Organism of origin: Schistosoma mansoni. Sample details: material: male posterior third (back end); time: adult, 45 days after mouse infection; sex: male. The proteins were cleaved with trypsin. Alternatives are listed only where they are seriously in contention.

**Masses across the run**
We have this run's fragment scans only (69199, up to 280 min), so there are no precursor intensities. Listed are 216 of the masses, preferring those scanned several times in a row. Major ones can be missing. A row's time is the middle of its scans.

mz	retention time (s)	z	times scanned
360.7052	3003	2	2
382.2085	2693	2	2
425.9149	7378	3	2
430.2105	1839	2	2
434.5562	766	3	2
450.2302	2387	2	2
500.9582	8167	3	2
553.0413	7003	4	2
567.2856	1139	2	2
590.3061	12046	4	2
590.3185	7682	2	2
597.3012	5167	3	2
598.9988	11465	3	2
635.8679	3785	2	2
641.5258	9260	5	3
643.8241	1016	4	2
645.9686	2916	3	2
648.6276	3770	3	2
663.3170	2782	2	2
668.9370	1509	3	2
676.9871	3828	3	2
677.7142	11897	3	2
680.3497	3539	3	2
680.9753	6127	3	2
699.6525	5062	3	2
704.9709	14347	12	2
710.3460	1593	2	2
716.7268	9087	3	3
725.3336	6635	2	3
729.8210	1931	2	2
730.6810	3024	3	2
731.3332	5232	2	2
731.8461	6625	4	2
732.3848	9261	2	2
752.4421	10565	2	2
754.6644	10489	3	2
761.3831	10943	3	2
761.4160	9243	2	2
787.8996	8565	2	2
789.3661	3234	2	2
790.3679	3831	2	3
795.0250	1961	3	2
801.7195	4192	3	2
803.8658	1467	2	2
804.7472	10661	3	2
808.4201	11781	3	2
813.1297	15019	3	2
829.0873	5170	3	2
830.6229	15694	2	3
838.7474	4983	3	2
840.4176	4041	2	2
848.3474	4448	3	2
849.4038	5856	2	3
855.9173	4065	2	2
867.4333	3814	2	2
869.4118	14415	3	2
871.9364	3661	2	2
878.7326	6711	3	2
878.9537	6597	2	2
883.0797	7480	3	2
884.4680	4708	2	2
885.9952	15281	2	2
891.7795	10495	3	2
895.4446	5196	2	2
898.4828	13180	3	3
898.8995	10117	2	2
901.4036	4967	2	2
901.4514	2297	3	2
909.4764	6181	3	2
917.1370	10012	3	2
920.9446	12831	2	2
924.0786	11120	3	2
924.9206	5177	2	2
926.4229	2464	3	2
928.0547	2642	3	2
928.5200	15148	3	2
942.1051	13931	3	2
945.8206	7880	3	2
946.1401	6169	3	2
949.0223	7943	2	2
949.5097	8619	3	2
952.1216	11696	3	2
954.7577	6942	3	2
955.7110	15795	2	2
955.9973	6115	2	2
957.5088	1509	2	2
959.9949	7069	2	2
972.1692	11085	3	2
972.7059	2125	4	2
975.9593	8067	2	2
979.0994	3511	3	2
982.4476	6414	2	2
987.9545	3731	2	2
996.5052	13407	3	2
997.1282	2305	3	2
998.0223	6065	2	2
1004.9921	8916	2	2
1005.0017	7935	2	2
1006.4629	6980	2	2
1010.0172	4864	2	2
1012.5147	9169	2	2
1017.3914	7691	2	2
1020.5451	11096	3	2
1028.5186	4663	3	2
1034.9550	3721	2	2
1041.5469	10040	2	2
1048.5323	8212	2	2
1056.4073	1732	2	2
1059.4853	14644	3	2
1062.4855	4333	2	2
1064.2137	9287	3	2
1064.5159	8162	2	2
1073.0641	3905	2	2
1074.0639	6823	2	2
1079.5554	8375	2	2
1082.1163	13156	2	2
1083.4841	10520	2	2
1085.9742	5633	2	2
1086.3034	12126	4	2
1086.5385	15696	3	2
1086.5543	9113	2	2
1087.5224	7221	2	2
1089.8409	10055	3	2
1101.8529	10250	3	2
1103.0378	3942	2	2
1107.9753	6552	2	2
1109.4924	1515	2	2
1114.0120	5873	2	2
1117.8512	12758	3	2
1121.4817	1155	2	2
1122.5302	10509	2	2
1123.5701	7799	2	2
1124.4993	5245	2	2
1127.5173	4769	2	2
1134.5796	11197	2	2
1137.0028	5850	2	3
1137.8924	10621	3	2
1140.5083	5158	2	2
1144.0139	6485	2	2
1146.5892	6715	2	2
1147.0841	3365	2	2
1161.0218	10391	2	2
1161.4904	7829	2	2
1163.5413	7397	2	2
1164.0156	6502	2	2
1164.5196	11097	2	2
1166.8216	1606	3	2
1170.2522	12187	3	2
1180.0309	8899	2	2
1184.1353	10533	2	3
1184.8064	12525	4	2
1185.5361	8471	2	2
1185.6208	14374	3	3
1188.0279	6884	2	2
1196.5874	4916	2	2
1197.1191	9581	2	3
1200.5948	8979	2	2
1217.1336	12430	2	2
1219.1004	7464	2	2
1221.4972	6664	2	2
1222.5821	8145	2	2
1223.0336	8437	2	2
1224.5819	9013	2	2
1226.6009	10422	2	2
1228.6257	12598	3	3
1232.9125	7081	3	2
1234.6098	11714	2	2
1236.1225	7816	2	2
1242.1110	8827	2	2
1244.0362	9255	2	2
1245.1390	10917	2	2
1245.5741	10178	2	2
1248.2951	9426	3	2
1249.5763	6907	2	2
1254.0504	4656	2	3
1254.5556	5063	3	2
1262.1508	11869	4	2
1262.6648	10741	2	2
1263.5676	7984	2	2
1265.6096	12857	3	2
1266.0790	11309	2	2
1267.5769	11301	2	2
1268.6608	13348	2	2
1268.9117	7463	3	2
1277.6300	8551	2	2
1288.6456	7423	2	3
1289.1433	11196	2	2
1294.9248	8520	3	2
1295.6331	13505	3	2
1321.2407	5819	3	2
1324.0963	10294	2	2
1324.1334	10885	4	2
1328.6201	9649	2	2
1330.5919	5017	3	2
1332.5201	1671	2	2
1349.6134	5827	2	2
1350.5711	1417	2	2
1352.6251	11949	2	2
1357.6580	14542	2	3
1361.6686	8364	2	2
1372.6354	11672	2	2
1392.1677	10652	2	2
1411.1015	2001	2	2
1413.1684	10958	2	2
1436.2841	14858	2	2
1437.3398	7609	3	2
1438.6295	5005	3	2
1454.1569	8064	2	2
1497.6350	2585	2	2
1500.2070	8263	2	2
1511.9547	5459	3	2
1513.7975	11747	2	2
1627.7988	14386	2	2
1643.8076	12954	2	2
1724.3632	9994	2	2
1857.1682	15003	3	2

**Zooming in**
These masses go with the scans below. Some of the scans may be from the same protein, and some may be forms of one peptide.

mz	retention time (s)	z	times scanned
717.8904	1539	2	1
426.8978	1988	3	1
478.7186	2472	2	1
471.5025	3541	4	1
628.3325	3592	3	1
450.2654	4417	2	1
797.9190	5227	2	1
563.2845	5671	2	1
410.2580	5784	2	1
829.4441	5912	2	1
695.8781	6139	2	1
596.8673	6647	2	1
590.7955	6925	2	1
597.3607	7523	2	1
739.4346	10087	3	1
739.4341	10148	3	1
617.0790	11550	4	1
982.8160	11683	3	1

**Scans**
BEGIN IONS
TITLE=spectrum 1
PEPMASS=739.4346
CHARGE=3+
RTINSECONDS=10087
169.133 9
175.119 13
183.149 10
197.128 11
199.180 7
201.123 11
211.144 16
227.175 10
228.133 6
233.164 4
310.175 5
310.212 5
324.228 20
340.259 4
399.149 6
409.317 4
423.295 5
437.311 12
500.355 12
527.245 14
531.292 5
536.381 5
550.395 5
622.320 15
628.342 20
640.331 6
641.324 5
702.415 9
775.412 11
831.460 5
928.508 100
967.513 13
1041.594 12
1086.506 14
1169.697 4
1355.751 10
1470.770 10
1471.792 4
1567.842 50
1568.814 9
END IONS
Suggested sequence: VPLLLLPN(deam)GEKLPESDVIIR
P(correct): 98%
Protein: Glutathione transferase (G4M1D8)
Ion assignments:
m/z 169.13: a2
m/z 175.12: y1
m/z 183.15: PL-CO internal
m/z 197.13: b2
m/z 199.18: LL-CO internal
m/z 211.14: PL internal
m/z 227.18: LL internal
m/z 310.21: b3
m/z 324.23: PLL internal
m/z 340.26: LLL internal
m/z 399.15: PN(deam)GE internal
m/z 423.30: b4
m/z 437.31: PLLL internal
m/z 500.36: y4
m/z 527.25: PN(deam)GEK internal
m/z 536.38: b5
m/z 550.40: PLLLL internal
m/z 640.33: PN(deam)GEKL internal
m/z 702.42: y6
m/z 775.41: y14-H2O²⁺
m/z 831.46: y7
m/z 928.51: y8
m/z 1041.59: y9
m/z 1169.70: y10
m/z 1355.75: y12
m/z 1470.77: y13
m/z 1567.84: y14

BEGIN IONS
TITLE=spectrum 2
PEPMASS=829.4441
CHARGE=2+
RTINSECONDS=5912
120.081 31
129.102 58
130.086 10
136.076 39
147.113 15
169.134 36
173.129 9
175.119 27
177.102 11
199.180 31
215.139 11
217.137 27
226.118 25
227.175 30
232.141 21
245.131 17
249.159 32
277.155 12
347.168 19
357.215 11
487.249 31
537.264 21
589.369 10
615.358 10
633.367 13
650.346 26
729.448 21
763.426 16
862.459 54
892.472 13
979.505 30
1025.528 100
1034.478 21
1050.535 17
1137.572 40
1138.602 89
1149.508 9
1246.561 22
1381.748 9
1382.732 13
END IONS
Suggested sequence: YIDKLYGSETLLSR
P(correct): 90%
Protein: Glutathione transferase (G4M1D8)
Ion assignments:
m/z 136.08: immonium Y
m/z 175.12: y1
m/z 249.16: a2
m/z 277.16: b2
m/z 357.22: IDK internal
m/z 589.37: y5
m/z 615.36: b5-H2O
m/z 633.37: b5
m/z 862.46: y8
m/z 1025.53: y9
m/z 1138.60: y10
m/z 1381.75: y12

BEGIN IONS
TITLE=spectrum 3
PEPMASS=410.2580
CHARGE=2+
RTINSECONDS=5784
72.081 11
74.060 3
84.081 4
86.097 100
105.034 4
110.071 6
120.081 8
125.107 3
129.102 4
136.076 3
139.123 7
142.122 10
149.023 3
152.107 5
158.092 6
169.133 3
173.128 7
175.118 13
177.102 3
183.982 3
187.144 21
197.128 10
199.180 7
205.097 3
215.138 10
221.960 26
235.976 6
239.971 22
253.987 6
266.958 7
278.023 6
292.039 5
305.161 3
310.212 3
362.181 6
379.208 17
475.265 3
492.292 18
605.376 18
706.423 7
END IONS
Suggested sequence: LTLIGFR
P(correct): 99%
Protein: Glutathione transferase (G4M1D8)
Ion assignments:
m/z 74.06: immonium T
m/z 86.10: immonium L/I
m/z 120.08: immonium F
m/z 158.09: y1-NH3
m/z 175.12: y1
m/z 177.10: GF-CO internal
m/z 187.14: a2
m/z 197.13: b2-H2O
m/z 205.10: GF internal
m/z 215.14: b2
m/z 305.16: y2-NH3
m/z 310.21: b3-H2O
m/z 362.18: y3-NH3
m/z 379.21: y3
m/z 475.27: y4-NH3
m/z 492.29: y4
m/z 605.38: y5
m/z 706.42: y6

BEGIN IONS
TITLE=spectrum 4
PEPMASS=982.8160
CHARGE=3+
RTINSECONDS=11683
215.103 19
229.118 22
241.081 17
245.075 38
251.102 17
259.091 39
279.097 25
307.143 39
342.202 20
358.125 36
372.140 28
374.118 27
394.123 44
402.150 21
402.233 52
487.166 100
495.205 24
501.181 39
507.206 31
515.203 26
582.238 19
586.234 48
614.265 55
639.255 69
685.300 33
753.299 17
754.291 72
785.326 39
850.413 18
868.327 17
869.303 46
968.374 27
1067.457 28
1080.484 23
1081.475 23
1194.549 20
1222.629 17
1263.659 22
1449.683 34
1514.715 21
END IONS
Suggested sequence: VDYDLIDISLASKPEWFLEM(ox)YPTGK
P(correct): 60%
Alternatives: anything else, 40%
Protein: Glutathione transferase (G4M1D8), if the peptide is right
Ion assignments:
m/z 215.10: b2
m/z 402.23: y4

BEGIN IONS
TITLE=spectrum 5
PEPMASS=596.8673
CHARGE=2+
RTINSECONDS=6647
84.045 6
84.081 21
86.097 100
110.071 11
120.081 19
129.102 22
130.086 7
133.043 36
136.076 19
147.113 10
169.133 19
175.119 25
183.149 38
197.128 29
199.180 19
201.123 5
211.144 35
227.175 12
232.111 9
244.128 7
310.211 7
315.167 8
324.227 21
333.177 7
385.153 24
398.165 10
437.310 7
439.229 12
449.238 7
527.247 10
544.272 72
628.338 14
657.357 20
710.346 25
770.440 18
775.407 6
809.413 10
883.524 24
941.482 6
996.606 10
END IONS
Against scan 1, this peptide measures about 1023.56 Da lighter. The peaks in common include that scan's b2 and b3. Moved by the same mass: that scan's y14 to 544.27 (y5 here).
Suggested sequence: VPLLLLPNGEK
P(correct): 99%
Protein: Glutathione transferase (G4M1D8)
Ion assignments:
m/z 84.05: immonium E-H2O
m/z 84.08: immonium K-NH3
m/z 86.10: immonium L/I
m/z 129.10: y1-H2O
m/z 130.09: y1-NH3
m/z 147.11: y1
m/z 169.13: a2
m/z 183.15: PL-CO internal
m/z 197.13: b2
m/z 199.18: LL-CO internal
m/z 211.14: PL internal
m/z 227.18: LL internal
m/z 310.21: b3
m/z 315.17: y3-H2O
m/z 324.23: PLL internal
m/z 333.18: y3
m/z 398.17: PNGE internal
m/z 437.31: PLLL internal
m/z 527.25: y5-NH3
m/z 544.27: y5
m/z 657.36: y6
m/z 770.44: y7
m/z 883.52: y8
m/z 996.61: y9

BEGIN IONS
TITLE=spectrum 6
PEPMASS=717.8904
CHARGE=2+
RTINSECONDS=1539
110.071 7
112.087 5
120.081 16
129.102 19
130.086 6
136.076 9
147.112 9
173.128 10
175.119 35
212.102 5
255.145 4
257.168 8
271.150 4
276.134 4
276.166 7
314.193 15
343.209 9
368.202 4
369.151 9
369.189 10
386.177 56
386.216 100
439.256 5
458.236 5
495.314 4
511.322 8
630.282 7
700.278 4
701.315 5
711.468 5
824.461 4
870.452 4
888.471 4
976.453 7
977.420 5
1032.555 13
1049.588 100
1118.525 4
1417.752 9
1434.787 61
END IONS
Suggested sequence: RNDPKPLIDPNR
P(correct): 90%
Protein: Glutathione transferase (G4M1D8)
Ion assignments:
m/z 112.09: immonium R-NH3
m/z 175.12: y1
m/z 212.10: PN internal
m/z 271.15: b2
m/z 368.20: y3-H2O
m/z 369.15: b3-NH3
m/z 369.19: y3-NH3
m/z 386.18: b3
m/z 386.22: y3
m/z 439.26: PLID internal
m/z 824.46: y7
m/z 1032.56: b9-NH3
m/z 1049.59: b9
m/z 1434.79: prec

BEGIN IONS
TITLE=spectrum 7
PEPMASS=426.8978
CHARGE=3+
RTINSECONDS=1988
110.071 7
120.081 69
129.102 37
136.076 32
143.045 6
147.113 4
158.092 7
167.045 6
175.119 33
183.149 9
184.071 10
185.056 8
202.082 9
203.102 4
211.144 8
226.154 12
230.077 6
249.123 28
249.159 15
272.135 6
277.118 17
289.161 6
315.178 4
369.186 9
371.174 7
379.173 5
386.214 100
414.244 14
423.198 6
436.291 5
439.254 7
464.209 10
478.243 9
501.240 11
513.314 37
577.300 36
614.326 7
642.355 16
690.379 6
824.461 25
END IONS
Compared with scan 6, this peptide measures about 156.09 Da lighter. Shared peaks include scan 6's y1, y3 and y7. Shifted by that mass: scan 6's b3 to 230.08 (b2 here).
Suggested sequence: NDPKPLIDPNR
P(correct): 99%
Protein: Glutathione transferase (G4M1D8)
Ion assignments:
m/z 158.09: y1-NH3
m/z 175.12: y1
m/z 202.08: a2
m/z 230.08: b2
m/z 272.14: y2-NH3
m/z 289.16: y2
m/z 369.19: y3-NH3
m/z 386.21: y3
m/z 436.29: PKPL internal
m/z 439.25: PLID internal
m/z 501.24: y4
m/z 614.33: y5
m/z 824.46: y7

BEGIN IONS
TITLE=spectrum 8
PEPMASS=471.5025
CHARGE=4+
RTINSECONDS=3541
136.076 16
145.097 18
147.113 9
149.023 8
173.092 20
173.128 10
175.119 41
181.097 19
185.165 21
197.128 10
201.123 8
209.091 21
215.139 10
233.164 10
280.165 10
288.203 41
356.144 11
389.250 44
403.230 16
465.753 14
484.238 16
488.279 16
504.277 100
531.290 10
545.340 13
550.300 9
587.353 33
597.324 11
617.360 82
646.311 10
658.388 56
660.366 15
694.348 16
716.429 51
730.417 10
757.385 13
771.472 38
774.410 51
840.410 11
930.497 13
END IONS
Suggested sequence: KPEEINELGVNDELRK
P(correct): 99%
Protein: Glutathione transferase (G4M1D8)
Ion assignments:
m/z 147.11: y1
m/z 465.75: y8²⁺
m/z 484.24: b4
m/z 545.34: y4
m/z 597.32: b5
m/z 660.37: y5
m/z 757.39: y6-NH3
m/z 774.41: y6
m/z 840.41: b7
m/z 930.50: y8
Likely interfering peptide: EPVIDTLR (2+, m/z 471.77): y1 175.12, y2 288.20, y3 389.25, y4 504.28, y5 617.36, y6 716.43

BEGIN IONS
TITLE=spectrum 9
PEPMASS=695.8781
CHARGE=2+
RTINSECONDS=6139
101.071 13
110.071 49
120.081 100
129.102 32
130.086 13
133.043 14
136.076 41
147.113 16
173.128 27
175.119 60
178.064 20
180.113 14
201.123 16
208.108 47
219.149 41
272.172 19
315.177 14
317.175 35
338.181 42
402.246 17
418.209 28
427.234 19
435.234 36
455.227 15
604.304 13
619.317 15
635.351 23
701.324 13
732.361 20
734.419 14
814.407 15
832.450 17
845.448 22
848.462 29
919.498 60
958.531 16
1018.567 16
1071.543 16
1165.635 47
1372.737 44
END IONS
Suggested sequence: QPFVANVTVPYR
P(correct): 99%
Protein: Glutathione transferase (G4M1D8)
Ion assignments:
m/z 101.07: a1
m/z 120.08: immonium F
m/z 136.08: immonium Y
m/z 173.13: VT-CO internal
m/z 175.12: y1
m/z 201.12: VT internal
m/z 208.11: b2-H2O
m/z 338.18: y2
m/z 418.21: y3-NH3
m/z 435.23: y3
m/z 455.23: b4-NH3
m/z 635.35: y5
m/z 734.42: y6
m/z 848.46: y7
m/z 919.50: y8
m/z 1018.57: y9
m/z 1165.64: y10

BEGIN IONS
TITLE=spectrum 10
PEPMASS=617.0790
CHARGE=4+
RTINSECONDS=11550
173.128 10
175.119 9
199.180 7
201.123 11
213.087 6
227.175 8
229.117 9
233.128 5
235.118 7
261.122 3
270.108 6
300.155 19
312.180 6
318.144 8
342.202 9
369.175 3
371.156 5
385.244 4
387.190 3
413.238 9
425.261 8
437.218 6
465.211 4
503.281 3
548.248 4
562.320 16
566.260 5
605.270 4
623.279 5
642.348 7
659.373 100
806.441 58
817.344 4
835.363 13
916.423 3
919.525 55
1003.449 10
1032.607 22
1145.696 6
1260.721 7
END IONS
Suggested sequence: GPYFTGPDVSLADLILFPHLHR
P(correct): 99%
Protein: Glutathione transferase (G4M1D8)
Ion assignments:
m/z 173.13: SL-CO internal
m/z 175.12: y1
m/z 199.18: LI-CO internal
m/z 201.12: SL internal
m/z 213.09: PD internal
m/z 227.18: LI internal
m/z 229.12: DL internal
m/z 233.13: PY-CO internal
m/z 235.12: PH internal
m/z 261.12: PY internal
m/z 270.11: GPD internal
m/z 300.16: LAD internal
m/z 312.18: y2
m/z 318.14: b3
m/z 342.20: DLI internal
m/z 369.18: GPDV internal
m/z 371.16: TGPD internal
m/z 387.19: SLAD internal
m/z 413.24: LADL internal
m/z 425.26: y3
m/z 437.22: a4
m/z 465.21: b4
m/z 548.25: b5-H2O
m/z 562.32: y4
m/z 566.26: b5
m/z 605.27: b6-H2O
m/z 623.28: b6
m/z 642.35: y5-NH3
m/z 659.37: y5
m/z 806.44: y6
m/z 817.34: b8-H2O
m/z 835.36: b8
m/z 916.42: b9-H2O
m/z 919.53: y7
m/z 1003.45: b10-H2O
m/z 1032.61: y8
m/z 1145.70: y9
m/z 1260.72: y10

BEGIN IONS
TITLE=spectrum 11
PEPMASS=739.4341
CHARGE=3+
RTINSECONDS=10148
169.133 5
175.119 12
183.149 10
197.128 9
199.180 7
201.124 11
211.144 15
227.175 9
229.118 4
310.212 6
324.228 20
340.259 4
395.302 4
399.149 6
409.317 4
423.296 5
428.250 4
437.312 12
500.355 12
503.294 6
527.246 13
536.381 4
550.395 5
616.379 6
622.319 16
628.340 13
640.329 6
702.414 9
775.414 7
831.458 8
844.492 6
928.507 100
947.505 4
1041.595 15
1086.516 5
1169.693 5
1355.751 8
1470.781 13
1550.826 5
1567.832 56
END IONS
The same precursor as scan 1. Shared peaks include that scan's y6, y7, y8, y9, y10, y12, y13 and y14.
Suggested sequence: VPLLLLPN(deam)GEKLPESDVIIR
P(correct): 98%
Protein: Glutathione transferase (G4M1D8)
Ion assignments:
m/z 169.13: a2
m/z 175.12: y1
m/z 183.15: PL-CO internal
m/z 197.13: b2
m/z 199.18: LL-CO internal
m/z 211.14: PL internal
m/z 227.18: LL internal
m/z 310.21: b3
m/z 324.23: PLL internal
m/z 340.26: LLL internal
m/z 395.30: a4
m/z 399.15: PN(deam)GE internal
m/z 423.30: b4
m/z 428.25: GEKL internal
m/z 437.31: PLLL internal
m/z 500.36: y4
m/z 527.25: PN(deam)GEK internal
m/z 536.38: b5
m/z 550.40: PLLLL internal
m/z 640.33: PN(deam)GEKL internal
m/z 702.41: y6
m/z 775.41: y14-H2O²⁺
m/z 831.46: y7
m/z 928.51: y8
m/z 1041.60: y9
m/z 1169.69: y10
m/z 1355.75: y12
m/z 1470.78: y13
m/z 1567.83: y14

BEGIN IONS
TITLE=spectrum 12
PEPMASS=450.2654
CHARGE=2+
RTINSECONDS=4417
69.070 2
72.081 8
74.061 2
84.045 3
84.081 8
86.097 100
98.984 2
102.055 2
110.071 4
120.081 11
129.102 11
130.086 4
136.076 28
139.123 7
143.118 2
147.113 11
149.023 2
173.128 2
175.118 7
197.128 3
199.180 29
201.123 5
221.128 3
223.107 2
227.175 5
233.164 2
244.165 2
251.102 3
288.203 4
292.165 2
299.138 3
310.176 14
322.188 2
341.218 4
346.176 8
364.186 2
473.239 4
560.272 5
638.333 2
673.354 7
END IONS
Suggested sequence: LILSYYK
P(correct): 98%
Protein: Glutathione transferase (G4M1D8)
Ion assignments:
m/z 84.08: immonium K-NH3
m/z 86.10: immonium L/I
m/z 129.10: y1-H2O
m/z 130.09: y1-NH3
m/z 136.08: immonium Y
m/z 147.11: y1
m/z 173.13: LS-CO internal
m/z 199.18: a2
m/z 201.12: LS internal
m/z 223.11: SY-CO internal
m/z 227.18: b2
m/z 251.10: SY internal
m/z 292.17: y2-H2O
m/z 310.18: y2
m/z 346.18: LSY-H2O internal
m/z 364.19: LSY internal
m/z 473.24: y3
m/z 560.27: y4
m/z 673.35: y5

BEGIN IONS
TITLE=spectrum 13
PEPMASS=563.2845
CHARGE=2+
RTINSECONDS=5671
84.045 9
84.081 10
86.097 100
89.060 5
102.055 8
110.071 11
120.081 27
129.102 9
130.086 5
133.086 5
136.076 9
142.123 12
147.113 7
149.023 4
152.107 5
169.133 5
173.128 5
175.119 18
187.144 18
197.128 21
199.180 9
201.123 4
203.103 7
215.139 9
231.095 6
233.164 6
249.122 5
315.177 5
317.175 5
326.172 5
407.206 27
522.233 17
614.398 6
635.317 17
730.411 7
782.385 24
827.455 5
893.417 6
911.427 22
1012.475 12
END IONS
Suggested sequence: LTEFLDTMR
P(correct): 99%
Protein: Glutathione transferase (G4M1D8)
Ion assignments:
m/z 84.05: immonium E-H2O
m/z 86.10: immonium L/I
m/z 102.06: immonium E
m/z 120.08: immonium F
m/z 175.12: y1
m/z 187.14: a2
m/z 197.13: b2-H2O
m/z 215.14: b2
m/z 326.17: b3-H2O
m/z 407.21: y3
m/z 522.23: y4
m/z 635.32: y5
m/z 782.39: y6
m/z 893.42: y7-H2O
m/z 911.43: y7
m/z 1012.48: y8

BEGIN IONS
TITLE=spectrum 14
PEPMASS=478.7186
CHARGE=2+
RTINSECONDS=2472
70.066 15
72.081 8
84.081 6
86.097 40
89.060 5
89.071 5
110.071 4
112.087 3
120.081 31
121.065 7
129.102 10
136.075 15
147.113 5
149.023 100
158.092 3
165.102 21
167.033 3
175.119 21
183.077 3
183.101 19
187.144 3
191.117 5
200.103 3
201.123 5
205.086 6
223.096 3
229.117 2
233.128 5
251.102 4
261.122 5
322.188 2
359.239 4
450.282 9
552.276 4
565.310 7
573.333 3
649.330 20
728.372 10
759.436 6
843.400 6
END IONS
Suggested sequence: FC(cam)PYVDR
P(correct): 95%
Protein: Glutathione transferase (G4M1D8)
Ion assignments:
m/z 70.07: immonium P
m/z 72.08: immonium V
m/z 112.09: immonium R-NH3
m/z 120.08: immonium F
m/z 136.08: immonium Y
m/z 158.09: y1-NH3
m/z 175.12: y1
m/z 552.28: y4
m/z 649.33: y5
Likely interfering peptide: LDYDKFR (2+, m/z 478.75): b2 229.12, y2 322.19, y3 450.28, y4 565.31, y5 728.37, y6 843.40

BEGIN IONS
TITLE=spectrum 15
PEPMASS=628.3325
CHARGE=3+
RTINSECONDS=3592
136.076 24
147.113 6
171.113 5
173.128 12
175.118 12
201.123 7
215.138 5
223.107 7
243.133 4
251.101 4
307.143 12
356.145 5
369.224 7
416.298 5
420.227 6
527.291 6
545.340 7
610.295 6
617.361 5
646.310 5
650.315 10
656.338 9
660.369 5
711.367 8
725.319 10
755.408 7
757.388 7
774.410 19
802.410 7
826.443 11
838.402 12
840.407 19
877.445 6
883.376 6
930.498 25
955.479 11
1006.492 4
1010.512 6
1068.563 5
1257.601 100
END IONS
The same neutral mass as scan 8, at another charge. Shared peaks include that scan's b7, y1, y4, y5, y6 and y8.
Suggested sequence: KPEEINELGVNDELRK
P(correct): 99%
Protein: Glutathione transferase (G4M1D8)
Ion assignments:
m/z 147.11: y1
m/z 356.15: PEE internal
m/z 416.30: y3
m/z 545.34: y4
m/z 660.37: y5
m/z 711.37: b6
m/z 757.39: y6-NH3
m/z 774.41: y6
m/z 840.41: b7
m/z 930.50: y8
m/z 1010.51: b9
Likely interfering peptide: YSENLTEIC(cam)K (2+, m/z 628.79): b2 251.10, y2 307.14, y3 420.23, y5 650.32, y7 877.45, y8 1006.49

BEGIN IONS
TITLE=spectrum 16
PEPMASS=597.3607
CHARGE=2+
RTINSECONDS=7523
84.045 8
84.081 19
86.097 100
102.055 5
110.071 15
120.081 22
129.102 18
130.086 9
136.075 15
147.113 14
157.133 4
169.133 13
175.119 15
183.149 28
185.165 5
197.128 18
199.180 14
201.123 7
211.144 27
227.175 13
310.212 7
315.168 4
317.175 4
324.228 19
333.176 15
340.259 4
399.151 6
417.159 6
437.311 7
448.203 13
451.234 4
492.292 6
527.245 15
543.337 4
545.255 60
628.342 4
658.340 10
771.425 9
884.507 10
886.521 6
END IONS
Relative to scan 5, the neutral mass is about 0.99 Da heavier. Shared peaks include scan 5's b2, b3, y1 and y3. Shifted by that mass: scan 5's y5 to 545.26, y6 to 658.34, y7 to 771.43, y8 to 884.51.
Suggested sequence: VPLLLLPN(deam)GEK
P(correct): 99%
Protein: Glutathione transferase (G4M1D8)
Ion assignments:
m/z 84.05: immonium E-H2O
m/z 84.08: immonium K-NH3
m/z 86.10: immonium L/I
m/z 102.06: immonium E
m/z 129.10: y1-H2O
m/z 130.09: y1-NH3
m/z 147.11: y1
m/z 169.13: a2
m/z 183.15: PL-CO internal
m/z 197.13: b2
m/z 199.18: LL-CO internal
m/z 211.14: PL internal
m/z 227.18: LL internal
m/z 310.21: b3
m/z 315.17: y3-H2O
m/z 324.23: PLL internal
m/z 333.18: y3
m/z 340.26: LLL internal
m/z 399.15: PN(deam)GE internal
m/z 437.31: PLLL internal
m/z 448.20: y4
m/z 527.25: y5-H2O
m/z 545.26: y5
m/z 658.34: y6
m/z 771.43: y7
m/z 884.51: y8

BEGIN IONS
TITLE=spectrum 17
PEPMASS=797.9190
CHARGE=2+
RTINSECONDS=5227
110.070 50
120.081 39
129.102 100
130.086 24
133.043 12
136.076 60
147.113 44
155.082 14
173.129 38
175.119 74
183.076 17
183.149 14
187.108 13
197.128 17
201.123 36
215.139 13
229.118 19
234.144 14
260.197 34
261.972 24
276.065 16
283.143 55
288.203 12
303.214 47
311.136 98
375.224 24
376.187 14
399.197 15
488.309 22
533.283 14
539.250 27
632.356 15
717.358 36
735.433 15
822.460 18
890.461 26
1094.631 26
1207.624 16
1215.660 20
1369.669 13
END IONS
Suggested sequence: KC(cam)VWSSSIAASLASK
P(correct): 60%
Alternatives: QRQMLQFTQSISK, 5%; anything else, 35%
More than one sequence is compatible with the scan.
Protein: Dihydropteridine reductase (G4VCD7), if the peptide is right
Ion assignments under the best match:
m/z 129.10: y1-H2O
m/z 130.09: y1-NH3
m/z 133.04: immonium C(cam)
m/z 147.11: y1
m/z 234.14: y2
m/z 1207.62: y12

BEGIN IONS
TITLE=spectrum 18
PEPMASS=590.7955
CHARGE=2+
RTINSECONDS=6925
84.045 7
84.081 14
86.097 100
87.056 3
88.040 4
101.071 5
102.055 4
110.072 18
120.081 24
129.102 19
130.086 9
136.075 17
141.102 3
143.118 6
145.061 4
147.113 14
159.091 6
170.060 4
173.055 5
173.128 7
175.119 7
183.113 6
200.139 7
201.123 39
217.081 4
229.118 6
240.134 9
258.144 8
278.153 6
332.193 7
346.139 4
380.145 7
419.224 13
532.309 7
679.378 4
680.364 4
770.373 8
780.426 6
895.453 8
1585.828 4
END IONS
Suggested sequence: N(deam)GLDTFLSGQK
P(correct): 98%
Protein: Dihydropteridine reductase (G4VCD7)
Ion assignments:
m/z 84.05: immonium Q-NH3
m/z 84.08: immonium K-NH3
m/z 86.10: immonium L/I
m/z 88.04: a1
m/z 101.07: immonium Q
m/z 120.08: immonium F
m/z 129.10: y1-H2O
m/z 130.09: y1-NH3
m/z 145.06: a2
m/z 147.11: y1
m/z 173.06: b2
m/z 173.13: LS-CO internal
m/z 183.11: LS-H2O internal
m/z 201.12: LS internal
m/z 217.08: DT internal
m/z 229.12: LD internal
m/z 258.14: a3
m/z 332.19: y3
m/z 419.22: y4
m/z 532.31: y5
m/z 679.38: y6
m/z 780.43: y7
m/z 895.45: y8

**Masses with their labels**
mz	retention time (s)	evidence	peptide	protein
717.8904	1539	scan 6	RNDPKPLIDPNR	Glutathione transferase (G4M1D8)
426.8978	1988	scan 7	NDPKPLIDPNR	Glutathione transferase (G4M1D8)
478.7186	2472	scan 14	FC(cam)PYVDR	Glutathione transferase (G4M1D8)
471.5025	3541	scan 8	KPEEINELGVNDELRK	Glutathione transferase (G4M1D8)
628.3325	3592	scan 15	KPEEINELGVNDELRK	Glutathione transferase (G4M1D8)
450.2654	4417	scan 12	LILSYYK	Glutathione transferase (G4M1D8)
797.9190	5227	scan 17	KC(cam)VWSSSIAASLASK (uncertain)	Dihydropteridine reductase (G4VCD7), if the peptide is right
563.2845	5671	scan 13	LTEFLDTMR	Glutathione transferase (G4M1D8)
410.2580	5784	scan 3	LTLIGFR	Glutathione transferase (G4M1D8)
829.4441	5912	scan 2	YIDKLYGSETLLSR	Glutathione transferase (G4M1D8)
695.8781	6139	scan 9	QPFVANVTVPYR	Glutathione transferase (G4M1D8)
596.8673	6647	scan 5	VPLLLLPNGEK	Glutathione transferase (G4M1D8)
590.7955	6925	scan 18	N(deam)GLDTFLSGQK	Dihydropteridine reductase (G4VCD7)
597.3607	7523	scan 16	VPLLLLPN(deam)GEK	Glutathione transferase (G4M1D8)
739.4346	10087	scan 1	VPLLLLPN(deam)GEKLPESDVIIR	Glutathione transferase (G4M1D8)
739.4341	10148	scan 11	VPLLLLPN(deam)GEKLPESDVIIR	Glutathione transferase (G4M1D8)
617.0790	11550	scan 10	GPYFTGPDVSLADLILFPHLHR	Glutathione transferase (G4M1D8)
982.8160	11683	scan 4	VDYDLIDISLASKPEWFLEM(ox)YPTGK (uncertain)	Glutathione transferase (G4M1D8), if the peptide is right

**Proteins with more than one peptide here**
- Scans 1, 2, 3, 5, 6, 7, 8, 9, 10, 11, 12, 13, 14, 15 and 16: 12 peptides of Glutathione transferase (G4M1D8). These scans cover residues 5-30, 33-39, 65-98, 148-169, 181-196, 201-209 and 211-222 of its 241 residues. Scan 4 may belong here too.